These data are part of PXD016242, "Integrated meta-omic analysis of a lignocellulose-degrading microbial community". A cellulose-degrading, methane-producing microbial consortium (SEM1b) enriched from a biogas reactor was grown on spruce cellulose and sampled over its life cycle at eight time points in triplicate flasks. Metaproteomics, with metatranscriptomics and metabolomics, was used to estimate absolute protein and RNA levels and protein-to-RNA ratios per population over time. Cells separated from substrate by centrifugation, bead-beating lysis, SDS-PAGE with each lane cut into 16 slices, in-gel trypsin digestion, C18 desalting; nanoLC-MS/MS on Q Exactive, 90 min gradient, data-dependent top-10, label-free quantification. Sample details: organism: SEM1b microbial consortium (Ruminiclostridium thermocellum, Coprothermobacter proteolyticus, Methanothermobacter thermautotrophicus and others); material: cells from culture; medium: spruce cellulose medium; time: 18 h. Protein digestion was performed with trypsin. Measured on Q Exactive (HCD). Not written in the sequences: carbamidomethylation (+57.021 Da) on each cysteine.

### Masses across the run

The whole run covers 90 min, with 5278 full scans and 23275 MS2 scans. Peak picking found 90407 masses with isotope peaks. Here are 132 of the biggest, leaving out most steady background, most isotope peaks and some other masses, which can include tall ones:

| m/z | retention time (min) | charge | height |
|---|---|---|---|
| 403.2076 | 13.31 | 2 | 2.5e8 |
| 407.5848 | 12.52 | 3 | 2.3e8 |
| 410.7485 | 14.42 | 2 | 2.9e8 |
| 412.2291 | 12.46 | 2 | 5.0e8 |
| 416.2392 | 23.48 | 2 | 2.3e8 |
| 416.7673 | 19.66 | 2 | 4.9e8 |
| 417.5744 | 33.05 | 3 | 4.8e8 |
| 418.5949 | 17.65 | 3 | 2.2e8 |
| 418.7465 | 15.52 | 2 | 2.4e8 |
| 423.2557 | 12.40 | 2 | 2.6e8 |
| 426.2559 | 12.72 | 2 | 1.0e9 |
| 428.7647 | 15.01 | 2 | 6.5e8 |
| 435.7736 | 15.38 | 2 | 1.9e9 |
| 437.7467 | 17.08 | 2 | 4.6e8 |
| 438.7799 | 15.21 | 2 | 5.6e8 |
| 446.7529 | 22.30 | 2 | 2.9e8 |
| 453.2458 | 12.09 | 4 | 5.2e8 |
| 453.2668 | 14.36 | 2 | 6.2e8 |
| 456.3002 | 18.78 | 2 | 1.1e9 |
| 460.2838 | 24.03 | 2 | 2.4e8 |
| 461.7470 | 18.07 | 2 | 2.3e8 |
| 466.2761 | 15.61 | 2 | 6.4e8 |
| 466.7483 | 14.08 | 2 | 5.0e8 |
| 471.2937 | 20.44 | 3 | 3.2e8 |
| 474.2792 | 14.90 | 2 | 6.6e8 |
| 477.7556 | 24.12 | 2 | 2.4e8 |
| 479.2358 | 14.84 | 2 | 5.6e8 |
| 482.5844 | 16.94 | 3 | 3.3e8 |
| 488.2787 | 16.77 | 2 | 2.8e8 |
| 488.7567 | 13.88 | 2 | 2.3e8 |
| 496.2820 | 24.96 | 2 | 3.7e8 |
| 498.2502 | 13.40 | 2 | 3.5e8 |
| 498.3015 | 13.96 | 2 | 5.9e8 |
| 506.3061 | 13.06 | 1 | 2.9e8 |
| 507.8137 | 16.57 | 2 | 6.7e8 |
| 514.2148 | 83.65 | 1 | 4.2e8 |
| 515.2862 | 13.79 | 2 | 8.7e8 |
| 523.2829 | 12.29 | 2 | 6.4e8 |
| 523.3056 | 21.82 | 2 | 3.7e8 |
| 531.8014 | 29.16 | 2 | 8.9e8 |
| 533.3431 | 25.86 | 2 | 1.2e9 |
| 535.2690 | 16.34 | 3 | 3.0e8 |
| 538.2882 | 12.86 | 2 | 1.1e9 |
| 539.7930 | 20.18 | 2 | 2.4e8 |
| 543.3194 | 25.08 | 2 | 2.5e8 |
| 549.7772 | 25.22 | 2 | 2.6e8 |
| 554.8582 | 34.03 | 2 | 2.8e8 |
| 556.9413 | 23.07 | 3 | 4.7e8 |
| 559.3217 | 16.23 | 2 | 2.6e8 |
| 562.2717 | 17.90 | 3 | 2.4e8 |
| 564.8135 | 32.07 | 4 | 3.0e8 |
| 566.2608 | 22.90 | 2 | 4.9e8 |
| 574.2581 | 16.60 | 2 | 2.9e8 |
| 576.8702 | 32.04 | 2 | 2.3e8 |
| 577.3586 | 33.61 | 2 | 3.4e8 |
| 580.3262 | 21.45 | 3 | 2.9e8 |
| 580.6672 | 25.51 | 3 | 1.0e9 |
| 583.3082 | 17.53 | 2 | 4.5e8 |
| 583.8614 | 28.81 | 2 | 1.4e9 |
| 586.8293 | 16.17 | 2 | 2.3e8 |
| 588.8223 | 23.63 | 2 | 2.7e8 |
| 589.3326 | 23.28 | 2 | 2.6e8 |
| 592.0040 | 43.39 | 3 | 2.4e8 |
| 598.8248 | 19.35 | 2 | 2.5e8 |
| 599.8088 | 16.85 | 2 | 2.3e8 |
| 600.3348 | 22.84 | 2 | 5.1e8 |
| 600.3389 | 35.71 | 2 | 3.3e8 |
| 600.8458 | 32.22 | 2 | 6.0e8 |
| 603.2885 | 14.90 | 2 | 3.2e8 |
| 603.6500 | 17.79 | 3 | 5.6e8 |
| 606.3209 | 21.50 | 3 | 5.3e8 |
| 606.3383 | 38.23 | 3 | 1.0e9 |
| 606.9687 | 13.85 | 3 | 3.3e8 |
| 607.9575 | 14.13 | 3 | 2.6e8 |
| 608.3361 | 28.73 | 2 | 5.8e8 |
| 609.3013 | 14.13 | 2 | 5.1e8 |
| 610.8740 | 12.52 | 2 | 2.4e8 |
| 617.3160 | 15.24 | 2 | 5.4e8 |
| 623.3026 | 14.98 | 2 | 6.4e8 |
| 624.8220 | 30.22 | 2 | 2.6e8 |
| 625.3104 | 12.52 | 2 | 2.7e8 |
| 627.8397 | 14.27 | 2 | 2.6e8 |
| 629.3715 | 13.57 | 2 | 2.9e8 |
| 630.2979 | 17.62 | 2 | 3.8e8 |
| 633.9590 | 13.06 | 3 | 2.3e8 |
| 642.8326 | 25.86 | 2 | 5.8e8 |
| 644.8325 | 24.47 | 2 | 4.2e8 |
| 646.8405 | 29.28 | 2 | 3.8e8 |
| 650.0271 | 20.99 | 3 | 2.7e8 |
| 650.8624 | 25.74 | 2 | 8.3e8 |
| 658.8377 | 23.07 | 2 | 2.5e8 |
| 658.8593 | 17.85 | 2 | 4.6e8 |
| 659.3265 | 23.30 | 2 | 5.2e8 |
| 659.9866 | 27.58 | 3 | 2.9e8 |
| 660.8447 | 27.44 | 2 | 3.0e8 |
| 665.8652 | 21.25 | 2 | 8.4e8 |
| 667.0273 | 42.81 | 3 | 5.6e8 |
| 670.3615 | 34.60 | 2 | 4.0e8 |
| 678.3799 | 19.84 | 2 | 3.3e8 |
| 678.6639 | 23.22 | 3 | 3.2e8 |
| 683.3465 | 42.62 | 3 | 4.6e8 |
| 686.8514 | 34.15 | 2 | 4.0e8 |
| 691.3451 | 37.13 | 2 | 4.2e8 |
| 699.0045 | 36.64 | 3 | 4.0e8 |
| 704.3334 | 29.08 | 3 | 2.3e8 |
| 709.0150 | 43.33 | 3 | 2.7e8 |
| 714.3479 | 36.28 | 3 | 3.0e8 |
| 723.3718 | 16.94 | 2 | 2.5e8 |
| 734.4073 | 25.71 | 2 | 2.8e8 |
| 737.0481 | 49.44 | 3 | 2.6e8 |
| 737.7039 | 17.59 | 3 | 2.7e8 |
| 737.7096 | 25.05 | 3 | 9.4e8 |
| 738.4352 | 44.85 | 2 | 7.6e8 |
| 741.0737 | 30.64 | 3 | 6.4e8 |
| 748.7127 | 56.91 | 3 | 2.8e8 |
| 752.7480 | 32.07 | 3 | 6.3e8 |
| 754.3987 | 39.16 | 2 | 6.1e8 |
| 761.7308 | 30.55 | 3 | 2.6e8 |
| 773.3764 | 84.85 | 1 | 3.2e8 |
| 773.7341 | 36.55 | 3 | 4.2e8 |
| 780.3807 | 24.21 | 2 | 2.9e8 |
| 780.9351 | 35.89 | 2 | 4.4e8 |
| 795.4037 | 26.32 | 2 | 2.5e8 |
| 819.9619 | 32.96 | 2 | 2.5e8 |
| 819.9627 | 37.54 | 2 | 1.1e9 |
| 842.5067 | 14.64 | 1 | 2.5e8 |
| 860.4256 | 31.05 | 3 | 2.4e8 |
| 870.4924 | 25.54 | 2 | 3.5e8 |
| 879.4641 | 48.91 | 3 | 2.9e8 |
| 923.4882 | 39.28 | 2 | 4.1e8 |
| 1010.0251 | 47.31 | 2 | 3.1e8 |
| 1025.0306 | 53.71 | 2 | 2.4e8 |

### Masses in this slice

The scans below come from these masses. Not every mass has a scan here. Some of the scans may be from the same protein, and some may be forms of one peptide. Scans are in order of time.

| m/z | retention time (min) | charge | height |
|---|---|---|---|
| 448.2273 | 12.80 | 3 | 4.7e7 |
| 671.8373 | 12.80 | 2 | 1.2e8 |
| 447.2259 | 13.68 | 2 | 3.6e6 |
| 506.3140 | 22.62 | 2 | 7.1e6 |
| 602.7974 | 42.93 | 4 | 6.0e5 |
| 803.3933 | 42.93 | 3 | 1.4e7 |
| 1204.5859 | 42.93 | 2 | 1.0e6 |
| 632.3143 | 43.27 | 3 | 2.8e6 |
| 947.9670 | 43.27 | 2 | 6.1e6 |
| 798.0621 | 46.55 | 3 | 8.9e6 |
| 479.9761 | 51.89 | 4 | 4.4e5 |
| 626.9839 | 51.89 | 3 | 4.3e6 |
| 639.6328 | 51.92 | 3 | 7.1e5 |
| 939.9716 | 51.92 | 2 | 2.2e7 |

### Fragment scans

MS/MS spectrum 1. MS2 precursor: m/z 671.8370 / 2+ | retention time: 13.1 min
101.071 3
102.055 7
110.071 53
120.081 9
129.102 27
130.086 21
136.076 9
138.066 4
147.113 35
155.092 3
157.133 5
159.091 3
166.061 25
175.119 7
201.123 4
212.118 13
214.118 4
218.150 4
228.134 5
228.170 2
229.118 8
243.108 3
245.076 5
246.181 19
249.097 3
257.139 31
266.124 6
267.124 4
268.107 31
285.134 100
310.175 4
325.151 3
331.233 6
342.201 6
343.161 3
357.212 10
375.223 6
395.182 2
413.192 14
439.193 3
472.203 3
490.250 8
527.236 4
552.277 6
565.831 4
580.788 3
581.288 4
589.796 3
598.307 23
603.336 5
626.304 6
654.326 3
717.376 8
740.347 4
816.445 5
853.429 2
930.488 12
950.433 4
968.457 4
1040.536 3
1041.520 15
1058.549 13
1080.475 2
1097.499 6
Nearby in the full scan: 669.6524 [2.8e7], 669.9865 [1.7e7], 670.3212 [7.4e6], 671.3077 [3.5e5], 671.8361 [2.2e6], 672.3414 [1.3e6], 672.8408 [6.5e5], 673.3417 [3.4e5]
Putative peptide: FHQNVNLDEVK
Estimated confidence: fairly high, 90%
Annotation: Imm-Q at 101.071, Imm-E at 102.055, Imm-H at 110.071, Imm-F at 120.081, y1-H2O at 129.102, y1-NH3 at 130.086, y1 at 147.113, internal LD-CO at 201.123, internal NV at 214.118, internal NL at 228.134, y2-H2O at 228.170, internal LD at 229.118, internal QN at 243.108, internal DE at 245.076, y2 at 246.181, a2 at 257.139, internal HQ at 266.124, b2-H2O at 267.124, b2 at 285.134, internal NLD at 343.161, y3-H2O at 357.212, y3 at 375.223, b3-H2O at 395.182, b3 at 413.192, internal NLDE at 472.203, y4 at 490.250, b4 at 527.236, y10-NH3++ at 589.796, y10++ at 598.307, y5 at 603.336, b5 at 626.304, y6 at 717.376, b6 at 740.347, y7 at 816.445, b7 at 853.429, y8 at 930.488, b8 at 968.457, y9-H2O at 1040.536, y9-NH3 at 1041.520, y9 at 1058.549, b9-NH3 at 1080.475, b9 at 1097.499

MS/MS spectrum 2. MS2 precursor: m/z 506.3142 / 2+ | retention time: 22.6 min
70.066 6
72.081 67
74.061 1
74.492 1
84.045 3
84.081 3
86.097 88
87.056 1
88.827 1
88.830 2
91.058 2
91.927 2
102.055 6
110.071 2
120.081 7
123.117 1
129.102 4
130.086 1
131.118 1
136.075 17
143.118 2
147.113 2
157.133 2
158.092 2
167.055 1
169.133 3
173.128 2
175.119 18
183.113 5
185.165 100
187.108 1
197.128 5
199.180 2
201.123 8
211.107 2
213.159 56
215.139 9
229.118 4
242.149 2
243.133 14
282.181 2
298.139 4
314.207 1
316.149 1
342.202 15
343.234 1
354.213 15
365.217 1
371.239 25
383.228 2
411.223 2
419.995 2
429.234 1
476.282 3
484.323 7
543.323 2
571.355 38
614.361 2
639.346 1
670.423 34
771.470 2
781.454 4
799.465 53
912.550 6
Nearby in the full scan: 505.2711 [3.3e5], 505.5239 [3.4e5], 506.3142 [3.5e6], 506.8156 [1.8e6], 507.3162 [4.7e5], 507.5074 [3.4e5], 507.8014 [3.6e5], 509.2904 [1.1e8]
Putative peptide: VLEVSIPVR
Estimated confidence: high, 99%
Annotation: Imm-P at 70.066, Imm-V at 72.081, Imm-E-H2O at 84.045, Imm-L/I at 86.097, Imm-E at 102.055, y1-NH3 at 158.092, internal PV-CO at 169.133, internal SI-CO at 173.128, y1 at 175.119, internal SI-H2O at 183.113, a2 at 185.165, internal VS at 187.108, internal PV at 197.128, internal SI at 201.123, internal EV-H2O at 211.107, b2 at 213.159, internal LE-CO at 215.139, internal EV at 229.118, internal LE at 243.133, internal EVS-H2O at 298.139, a3 at 314.207, internal EVS at 316.149, b3 at 342.202, y3-NH3 at 354.213, y3 at 371.239, internal LEVS at 429.234, y4 at 484.323, y5 at 571.355, y6 at 670.423, y7-H2O at 781.454, y7 at 799.465, y8 at 912.550

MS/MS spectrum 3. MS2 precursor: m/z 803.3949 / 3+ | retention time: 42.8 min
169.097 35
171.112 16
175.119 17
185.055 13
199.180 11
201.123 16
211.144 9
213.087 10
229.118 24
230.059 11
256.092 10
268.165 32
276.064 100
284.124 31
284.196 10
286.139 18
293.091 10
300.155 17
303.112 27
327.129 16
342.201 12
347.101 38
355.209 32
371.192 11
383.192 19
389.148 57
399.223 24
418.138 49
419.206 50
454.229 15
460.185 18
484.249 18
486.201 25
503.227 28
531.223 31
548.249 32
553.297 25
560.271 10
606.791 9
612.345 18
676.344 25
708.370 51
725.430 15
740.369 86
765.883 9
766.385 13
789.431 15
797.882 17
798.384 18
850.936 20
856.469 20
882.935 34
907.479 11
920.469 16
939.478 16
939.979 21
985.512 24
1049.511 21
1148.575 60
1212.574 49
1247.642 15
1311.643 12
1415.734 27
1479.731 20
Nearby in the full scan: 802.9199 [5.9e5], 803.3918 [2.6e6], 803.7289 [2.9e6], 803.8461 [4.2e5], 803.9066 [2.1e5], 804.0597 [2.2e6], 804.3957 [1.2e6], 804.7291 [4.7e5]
Putative peptide: AACDLLGLDPAVYEMLKEPM(+15.99)R
Estimated confidence: high, 99%
Annotation: y1 at 175.119, internal PAV at 268.165, internal DPA at 284.124, internal LLG at 284.196, internal GLD at 286.139, b3 at 303.112, internal DLL at 342.201, internal ACD at 347.101, y3-CH4SO at 355.209, internal GLDP at 383.192, internal CDL at 389.148, internal DLLG at 399.223, b4 at 418.138, y3 at 419.206, internal ACDL at 460.185, y4-CH4SO at 484.249, a5 at 503.227, b5 at 531.223, y4 at 548.249, internal PAVYE at 560.271, y9++ at 606.791, y5-CH4SO at 612.345, y5 at 676.344, y12-CH4SO++ at 708.370, y6-CH4SO at 725.430, y12++ at 740.369, y13-CH4SO++ at 765.883, y13-CH4SO++ M+1 at 766.385, y6 at 789.431, y13++ at 797.882, y13++ M+1 at 798.384, y15-CH4SO++ at 850.936, y7-CH4SO at 856.469, y15++ at 882.935, y16-CH4SO++ at 907.479, y7 at 920.469, y16++ at 939.478, y16++ M+1 at 939.979, y8-CH4SO at 985.512, y8 at 1049.511, y9-CH4SO at 1148.575, y9 at 1212.574, y10-CH4SO at 1247.642, y10 at 1311.643, y12-CH4SO at 1415.734, y12 at 1479.731

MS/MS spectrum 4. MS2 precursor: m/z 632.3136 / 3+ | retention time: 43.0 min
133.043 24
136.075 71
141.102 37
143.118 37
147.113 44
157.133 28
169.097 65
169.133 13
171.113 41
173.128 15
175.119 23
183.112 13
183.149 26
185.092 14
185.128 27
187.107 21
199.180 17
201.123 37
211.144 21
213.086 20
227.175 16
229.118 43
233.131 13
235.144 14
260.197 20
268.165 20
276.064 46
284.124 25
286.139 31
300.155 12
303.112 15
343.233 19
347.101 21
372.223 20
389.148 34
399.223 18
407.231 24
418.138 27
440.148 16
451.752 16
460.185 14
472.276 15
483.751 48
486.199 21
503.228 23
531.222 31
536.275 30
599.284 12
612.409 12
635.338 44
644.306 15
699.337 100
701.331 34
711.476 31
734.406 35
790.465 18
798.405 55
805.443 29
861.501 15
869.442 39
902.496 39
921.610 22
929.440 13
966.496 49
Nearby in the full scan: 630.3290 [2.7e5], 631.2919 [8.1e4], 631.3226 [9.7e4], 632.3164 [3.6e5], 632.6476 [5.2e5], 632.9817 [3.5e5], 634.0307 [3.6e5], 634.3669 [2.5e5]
Against scan 3, this peptide measures about 513.24 Da lighter. Recurring here: scan 3's b3, b4 and b5. Shifted by that mass: that scan's y7 to 407.231 (y3 here), y8 to 536.275 (y4 here), y9 to 699.337 (y5 here), y10 to 798.405 (y6 here), y12 to 966.496 (y8 here).
Putative peptide: AACDLLGLDPAVYEM(+15.99)LK
Estimated confidence: high, 99%
Annotation: Imm-C(cam) at 133.043, Imm-Y at 136.075, y1 at 147.113, y2 at 260.197, internal PAV at 268.165, internal DPA at 284.124, internal GLD at 286.139, b3 at 303.112, y3-CH4SO at 343.233, internal ACD at 347.101, internal CDL at 389.148, internal DLLG at 399.223, y3 at 407.231, b4 at 418.138, internal YEM(+15.99) at 440.148, y8-CH4SO++ at 451.752, internal ACDL at 460.185, y4-CH4SO at 472.276, y8++ at 483.751, a5 at 503.228, b5 at 531.222, y4 at 536.275, y5-CH4SO at 635.338, b6 at 644.306, y5 at 699.337, b7 at 701.331, y6-CH4SO at 734.406, y6 at 798.405, y7-CH4SO at 805.443, y7 at 869.442, y8-CH4SO at 902.496, b9 at 929.440, y8 at 966.496

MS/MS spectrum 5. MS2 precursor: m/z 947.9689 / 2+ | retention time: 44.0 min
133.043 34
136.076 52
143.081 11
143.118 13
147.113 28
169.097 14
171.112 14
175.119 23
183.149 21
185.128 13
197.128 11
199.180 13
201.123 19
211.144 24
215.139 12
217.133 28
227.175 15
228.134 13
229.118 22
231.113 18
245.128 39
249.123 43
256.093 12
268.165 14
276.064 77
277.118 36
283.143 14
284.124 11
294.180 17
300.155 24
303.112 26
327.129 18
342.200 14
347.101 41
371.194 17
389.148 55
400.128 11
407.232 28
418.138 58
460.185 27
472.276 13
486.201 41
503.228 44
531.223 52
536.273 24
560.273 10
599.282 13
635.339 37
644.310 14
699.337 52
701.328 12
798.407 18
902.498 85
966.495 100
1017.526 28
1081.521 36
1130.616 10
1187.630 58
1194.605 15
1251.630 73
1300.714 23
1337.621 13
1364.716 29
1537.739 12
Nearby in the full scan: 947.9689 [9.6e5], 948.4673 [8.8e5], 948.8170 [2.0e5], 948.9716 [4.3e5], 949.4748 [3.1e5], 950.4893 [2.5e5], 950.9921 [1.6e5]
Same neutral mass as scan 4, at another charge. The peaks in common include that scan's b6, b7, y1, y3, y4, y5, y6 and y8.
Putative peptide: AACDLLGLDPAVYEM(+15.99)LK
Estimated confidence: high, 99%
Annotation: Imm-C(cam) at 133.043, Imm-Y at 136.076, b2 at 143.081, y1 at 147.113, internal PAV at 268.165, internal DPA at 284.124, b3 at 303.112, internal DLL at 342.200, internal ACD at 347.101, internal CDL at 389.148, b4-H2O at 400.128, y3 at 407.232, b4 at 418.138, internal ACDL at 460.185, y4-CH4SO at 472.276, a5 at 503.228, b5 at 531.223, y4 at 536.273, internal PAVYE at 560.273, y5-CH4SO at 635.339, b6 at 644.310, y5 at 699.337, b7 at 701.328, y6 at 798.407, y8-CH4SO at 902.498, y8 at 966.495, y9-CH4SO at 1017.526, y9 at 1081.521, y11-CH4SO at 1187.630, y10 at 1194.605, y11 at 1251.630, y12-CH4SO at 1300.714, y12 at 1364.716

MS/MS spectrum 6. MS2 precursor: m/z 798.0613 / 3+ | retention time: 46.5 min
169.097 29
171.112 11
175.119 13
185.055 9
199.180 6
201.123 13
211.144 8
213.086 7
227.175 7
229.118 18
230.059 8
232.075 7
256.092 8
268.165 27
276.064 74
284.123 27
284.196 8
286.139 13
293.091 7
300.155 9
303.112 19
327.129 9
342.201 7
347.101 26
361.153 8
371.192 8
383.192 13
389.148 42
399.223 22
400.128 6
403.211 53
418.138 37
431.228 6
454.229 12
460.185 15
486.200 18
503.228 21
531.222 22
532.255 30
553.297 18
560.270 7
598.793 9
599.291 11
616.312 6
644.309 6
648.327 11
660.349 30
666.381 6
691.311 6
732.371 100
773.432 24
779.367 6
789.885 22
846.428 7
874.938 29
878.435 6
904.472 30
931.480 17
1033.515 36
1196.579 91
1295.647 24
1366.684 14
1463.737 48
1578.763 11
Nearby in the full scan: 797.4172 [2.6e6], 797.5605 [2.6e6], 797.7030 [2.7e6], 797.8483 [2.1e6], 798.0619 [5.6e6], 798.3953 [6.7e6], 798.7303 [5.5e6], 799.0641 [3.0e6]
Against scan 3, the neutral mass is about 16.00 Da lighter. The peaks in common include scan 3's b3, b4, b5 and y1. Shifted by that mass: scan 3's y3 to 403.211, y4 to 532.255, y5 to 660.349, y6 to 773.432, y7 to 904.472.
Putative peptide: AACDLLGLDPAVYEMLKEPMR
Estimated confidence: high, 99%
Annotation: internal PA at 169.097, internal LG at 171.112, y1 at 175.119, internal LL-CO at 199.180, internal DL-CO at 201.123, internal DP at 213.086, internal LL at 227.175, internal DL at 229.118, internal AC at 232.075, internal PAV at 268.165, internal CD at 276.064, internal DPA at 284.123, internal LLG at 284.196, internal GLD at 286.139, b3 at 303.112, internal DLL at 342.201, internal ACD at 347.101, internal GLDP at 383.192, internal CDL at 389.148, internal DLLG at 399.223, b4-H2O at 400.128, y3 at 403.211, b4 at 418.138, internal PAVY at 431.228, internal ACDL at 460.185, a5 at 503.228, b5 at 531.222, y4 at 532.255, internal PAVYE at 560.270, y9++ at 598.793, y9++ M+1 at 599.291, a6 at 616.312, b6 at 644.309, y10++ at 648.327, y5 at 660.349, internal PAVYEM at 691.311, y12++ at 732.371, y6 at 773.432, y13++ at 789.885, y14++ at 846.428, y15++ at 874.938, y7 at 904.472, y16++ at 931.480, y8 at 1033.515, y10 at 1295.647, y11 at 1366.684, y12 at 1463.737, y13 at 1578.763

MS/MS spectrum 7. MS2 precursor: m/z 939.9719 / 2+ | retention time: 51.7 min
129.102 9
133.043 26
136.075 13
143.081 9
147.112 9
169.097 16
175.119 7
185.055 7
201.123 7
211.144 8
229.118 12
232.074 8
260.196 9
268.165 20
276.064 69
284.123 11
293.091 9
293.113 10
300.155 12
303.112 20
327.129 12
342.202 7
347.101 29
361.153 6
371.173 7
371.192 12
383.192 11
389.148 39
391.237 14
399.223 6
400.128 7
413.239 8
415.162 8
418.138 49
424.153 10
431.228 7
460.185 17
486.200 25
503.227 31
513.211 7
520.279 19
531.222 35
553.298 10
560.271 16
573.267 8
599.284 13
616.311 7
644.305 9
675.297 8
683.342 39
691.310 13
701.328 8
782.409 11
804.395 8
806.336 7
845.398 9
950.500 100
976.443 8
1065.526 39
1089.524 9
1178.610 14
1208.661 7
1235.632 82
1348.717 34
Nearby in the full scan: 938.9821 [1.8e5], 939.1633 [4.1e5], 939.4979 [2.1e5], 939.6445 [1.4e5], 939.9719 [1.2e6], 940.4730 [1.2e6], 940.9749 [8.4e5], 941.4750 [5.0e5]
Compared with scan 4, the neutral mass is about 15.99 Da lighter. Shared peaks include that scan's b3, b4, b5, b6, b7, y1 and y2. Moved by the same mass: scan 4's y3 to 391.237, y4 to 520.279, y5 to 683.342, y6 to 782.409, y8 to 950.500.
Putative peptide: AACDLLGLDPAVYEMLK
Estimated confidence: high, 99%
Annotation: y1-H2O at 129.102, Imm-C(cam) at 133.043, Imm-Y at 136.075, b2 at 143.081, y1 at 147.112, internal PA at 169.097, internal DL-CO at 201.123, internal DL at 229.118, internal AC at 232.074, y2 at 260.196, internal PAV at 268.165, internal CD at 276.064, internal DPA at 284.123, internal YE at 293.113, b3 at 303.112, internal DLL at 342.202, internal ACD at 347.101, internal GLDP at 383.192, internal CDL at 389.148, y3 at 391.237, internal DLLG at 399.223, b4-H2O at 400.128, b4 at 418.138, internal YEM at 424.153, internal PAVY at 431.228, internal ACDL at 460.185, a5 at 503.227, b5-H2O at 513.211, y4 at 520.279, b5 at 531.222, internal PAVYE at 560.271, a6 at 616.311, b6 at 644.305, y5 at 683.342, internal PAVYEM at 691.310, b7 at 701.328, y6 at 782.409, y8 at 950.500, y9 at 1065.526, y10 at 1178.610, y11 at 1235.632, y12 at 1348.717

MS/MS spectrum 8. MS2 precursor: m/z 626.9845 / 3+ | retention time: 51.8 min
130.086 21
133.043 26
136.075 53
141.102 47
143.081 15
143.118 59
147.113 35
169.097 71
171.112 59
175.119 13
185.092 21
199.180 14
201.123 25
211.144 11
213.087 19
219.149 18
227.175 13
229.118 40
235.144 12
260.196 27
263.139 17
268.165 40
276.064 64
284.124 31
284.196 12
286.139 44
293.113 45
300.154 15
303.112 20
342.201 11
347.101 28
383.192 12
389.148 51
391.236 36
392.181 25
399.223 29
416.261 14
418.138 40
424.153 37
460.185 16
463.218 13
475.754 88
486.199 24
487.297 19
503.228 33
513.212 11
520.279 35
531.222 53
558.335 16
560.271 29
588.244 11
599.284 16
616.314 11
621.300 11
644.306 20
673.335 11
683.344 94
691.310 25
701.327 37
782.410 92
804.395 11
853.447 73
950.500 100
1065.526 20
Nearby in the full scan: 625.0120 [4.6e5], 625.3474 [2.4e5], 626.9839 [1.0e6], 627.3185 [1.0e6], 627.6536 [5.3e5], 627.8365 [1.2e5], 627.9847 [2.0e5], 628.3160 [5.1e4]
Same neutral mass as scan 7, in a different charge state and at about the same time. The peaks in common include scan 7's y1, y2, y3, y4, y5, y6, y8 and y9.
Putative peptide: AACDLLGLDPAVYEMLK
Estimated confidence: high, 99%
Annotation: y1-NH3 at 130.086, Imm-C(cam) at 133.043, Imm-Y at 136.075, internal PA-CO at 141.102, b2 at 143.081, internal LG-CO at 143.118, y1 at 147.113, internal PA at 169.097, internal LG at 171.112, internal DP-CO at 185.092, internal LL-CO at 199.180, internal DL-CO at 201.123, internal DP at 213.087, internal LL at 227.175, internal DL at 229.118, internal VY-CO at 235.144, y2 at 260.196, internal VY at 263.139, internal PAV at 268.165, internal CD at 276.064, internal DPA at 284.124, internal LLG at 284.196, internal GLD at 286.139, internal YE at 293.113, b3 at 303.112, internal DLL at 342.201, internal ACD at 347.101, y6-NH3++ at 383.192, internal CDL at 389.148, y3 at 391.236, internal VYE at 392.181, internal DLLG at 399.223, b4 at 418.138, internal YEM at 424.153, internal ACDL at 460.185, internal AVYE at 463.218, y8++ at 475.754, a5 at 503.228, b5-H2O at 513.212, y4 at 520.279, b5 at 531.222, internal PAVYE at 560.271, a6 at 616.314, parent-NH3+++ at 621.300, b6 at 644.306, a7 at 673.335, y5 at 683.344, internal PAVYEM at 691.310, b7 at 701.327, y6 at 782.410, y7 at 853.447, y8 at 950.500, y9 at 1065.526

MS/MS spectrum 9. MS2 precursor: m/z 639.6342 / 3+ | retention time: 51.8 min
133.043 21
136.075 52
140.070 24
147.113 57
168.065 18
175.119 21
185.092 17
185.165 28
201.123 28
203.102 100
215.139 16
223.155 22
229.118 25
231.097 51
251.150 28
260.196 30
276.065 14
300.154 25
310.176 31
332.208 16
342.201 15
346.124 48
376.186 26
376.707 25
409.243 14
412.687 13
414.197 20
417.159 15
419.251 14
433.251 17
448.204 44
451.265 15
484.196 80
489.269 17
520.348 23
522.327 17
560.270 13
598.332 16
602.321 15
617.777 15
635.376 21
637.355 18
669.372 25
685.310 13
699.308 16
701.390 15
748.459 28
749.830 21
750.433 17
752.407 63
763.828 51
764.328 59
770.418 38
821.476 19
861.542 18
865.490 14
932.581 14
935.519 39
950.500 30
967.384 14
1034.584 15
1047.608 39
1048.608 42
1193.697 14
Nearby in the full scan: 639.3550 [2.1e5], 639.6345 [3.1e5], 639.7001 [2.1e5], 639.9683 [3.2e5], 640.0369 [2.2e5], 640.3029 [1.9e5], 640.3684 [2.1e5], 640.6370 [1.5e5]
Putative peptide: unidentified

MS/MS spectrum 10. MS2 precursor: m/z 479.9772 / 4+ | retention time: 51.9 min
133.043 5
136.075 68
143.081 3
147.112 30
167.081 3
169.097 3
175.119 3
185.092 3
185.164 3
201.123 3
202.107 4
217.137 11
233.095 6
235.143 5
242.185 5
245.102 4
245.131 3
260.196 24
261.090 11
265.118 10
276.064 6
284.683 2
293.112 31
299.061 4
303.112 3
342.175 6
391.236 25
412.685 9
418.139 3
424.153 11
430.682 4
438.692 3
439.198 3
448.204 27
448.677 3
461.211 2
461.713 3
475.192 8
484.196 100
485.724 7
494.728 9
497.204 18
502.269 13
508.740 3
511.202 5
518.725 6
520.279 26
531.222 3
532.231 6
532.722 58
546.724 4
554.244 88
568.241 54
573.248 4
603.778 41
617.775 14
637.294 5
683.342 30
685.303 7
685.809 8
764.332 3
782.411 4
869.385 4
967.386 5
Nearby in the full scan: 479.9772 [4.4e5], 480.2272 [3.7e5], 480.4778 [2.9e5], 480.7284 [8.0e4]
Relative to scan 8, this peptide measures about 37.95 Da heavier. Shared peaks include that scan's b4, b5, y1, y2, y3, y4, y5 and y6.
Putative peptide: AACDLLGLDPAVYEMLK with a potassium ion in place of a proton (+37.956 Da); the site is not settled
Estimated confidence: fairly high, 90%
Annotation: Imm-C(cam) at 133.043, Imm-Y at 136.075, b2 at 143.081, y1 at 147.112, y2-H2O at 242.185, y2 at 260.196, b3 at 303.112, y5++ at 342.175, y3 at 391.236, b4 at 418.139, internal YEM at 424.153, y4-H2O at 502.269, y4 at 520.279, b5 at 531.222, y11++ at 637.294, y5 at 683.342, y6 at 782.411, b9 at 967.386

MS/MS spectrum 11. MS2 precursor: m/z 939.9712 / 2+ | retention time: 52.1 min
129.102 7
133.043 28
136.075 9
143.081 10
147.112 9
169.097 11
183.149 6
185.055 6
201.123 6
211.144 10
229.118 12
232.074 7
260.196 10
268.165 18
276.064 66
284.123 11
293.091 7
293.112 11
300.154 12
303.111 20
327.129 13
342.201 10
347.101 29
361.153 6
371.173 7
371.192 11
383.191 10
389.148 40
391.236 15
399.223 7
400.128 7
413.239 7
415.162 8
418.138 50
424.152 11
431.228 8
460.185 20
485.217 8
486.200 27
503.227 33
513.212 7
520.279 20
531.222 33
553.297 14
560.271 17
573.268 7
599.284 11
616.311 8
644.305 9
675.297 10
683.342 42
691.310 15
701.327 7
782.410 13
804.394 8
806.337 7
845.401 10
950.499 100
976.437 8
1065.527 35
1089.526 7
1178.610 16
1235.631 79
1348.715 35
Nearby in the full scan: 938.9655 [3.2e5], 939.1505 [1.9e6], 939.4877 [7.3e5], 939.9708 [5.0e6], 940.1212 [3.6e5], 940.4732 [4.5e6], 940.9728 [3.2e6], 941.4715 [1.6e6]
Same precursor as scan 7 and at about the same time. The peaks in common include scan 7's y4, y5, y6, y8, y9, y10, y11 and y12.
Putative peptide: AACDLLGLDPAVYEMLK
Estimated confidence: high, 99%
Annotation: y1-H2O at 129.102, Imm-C(cam) at 133.043, Imm-Y at 136.075, b2 at 143.081, y1 at 147.112, internal PA at 169.097, internal DL-CO at 201.123, internal DL at 229.118, internal AC at 232.074, y2 at 260.196, internal PAV at 268.165, internal CD at 276.064, internal DPA at 284.123, internal YE at 293.112, b3 at 303.111, internal DLL at 342.201, internal ACD at 347.101, internal GLDP at 383.191, internal CDL at 389.148, y3 at 391.236, internal DLLG at 399.223, b4-H2O at 400.128, b4 at 418.138, internal YEM at 424.152, internal PAVY at 431.228, internal ACDL at 460.185, a5 at 503.227, b5-H2O at 513.212, y4 at 520.279, b5 at 531.222, internal PAVYE at 560.271, a6 at 616.311, b6 at 644.305, y5 at 683.342, internal PAVYEM at 691.310, b7 at 701.327, y6 at 782.410, y8 at 950.499, y9 at 1065.527, y10 at 1178.610, y11 at 1235.631, y12 at 1348.715

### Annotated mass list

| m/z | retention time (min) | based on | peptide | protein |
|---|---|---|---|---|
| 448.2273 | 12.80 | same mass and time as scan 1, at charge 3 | FHQNVNLDEVK | Glutamate dehydrogenase (B5Y6Y1) |
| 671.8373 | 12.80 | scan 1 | FHQNVNLDEVK | Glutamate dehydrogenase (B5Y6Y1) |
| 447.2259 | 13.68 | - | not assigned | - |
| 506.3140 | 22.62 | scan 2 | VLEVSIPVR | Glutamate dehydrogenase (B5Y6Y1) |
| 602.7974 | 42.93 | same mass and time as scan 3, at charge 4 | AACDLLGLDPAVYEMLKEPM(+15.99)R | Glutamate dehydrogenase (B5Y6Y1) |
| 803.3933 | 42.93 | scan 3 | AACDLLGLDPAVYEMLKEPM(+15.99)R | Glutamate dehydrogenase (B5Y6Y1) |
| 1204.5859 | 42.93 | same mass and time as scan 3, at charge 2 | AACDLLGLDPAVYEMLKEPM(+15.99)R | Glutamate dehydrogenase (B5Y6Y1) |
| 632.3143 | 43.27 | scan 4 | AACDLLGLDPAVYEM(+15.99)LK | Glutamate dehydrogenase (B5Y6Y1) |
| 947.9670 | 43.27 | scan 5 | AACDLLGLDPAVYEM(+15.99)LK | Glutamate dehydrogenase (B5Y6Y1) |
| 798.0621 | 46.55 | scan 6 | AACDLLGLDPAVYEMLKEPMR | Glutamate dehydrogenase (B5Y6Y1) |
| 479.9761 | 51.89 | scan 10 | AACDLLGLDPAVYEMLK plus a potassium ion in place of a proton (+37.956 Da), site not determined | Glutamate dehydrogenase (B5Y6Y1) |
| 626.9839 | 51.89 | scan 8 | AACDLLGLDPAVYEMLK | Glutamate dehydrogenase (B5Y6Y1) |
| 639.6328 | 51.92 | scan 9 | not assigned | - |
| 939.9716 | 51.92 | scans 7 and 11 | AACDLLGLDPAVYEMLK | Glutamate dehydrogenase (B5Y6Y1) |

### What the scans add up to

- Scans 1, 2, 3, 4, 5, 6, 7, 8, 10 and 11: 4 peptides of Glutamate dehydrogenase (COPRO5265_0158, B5Y6Y1, Coprothermobacter proteolyticus). These scans cover residues 18-47 and 76-86 of its 416 residues.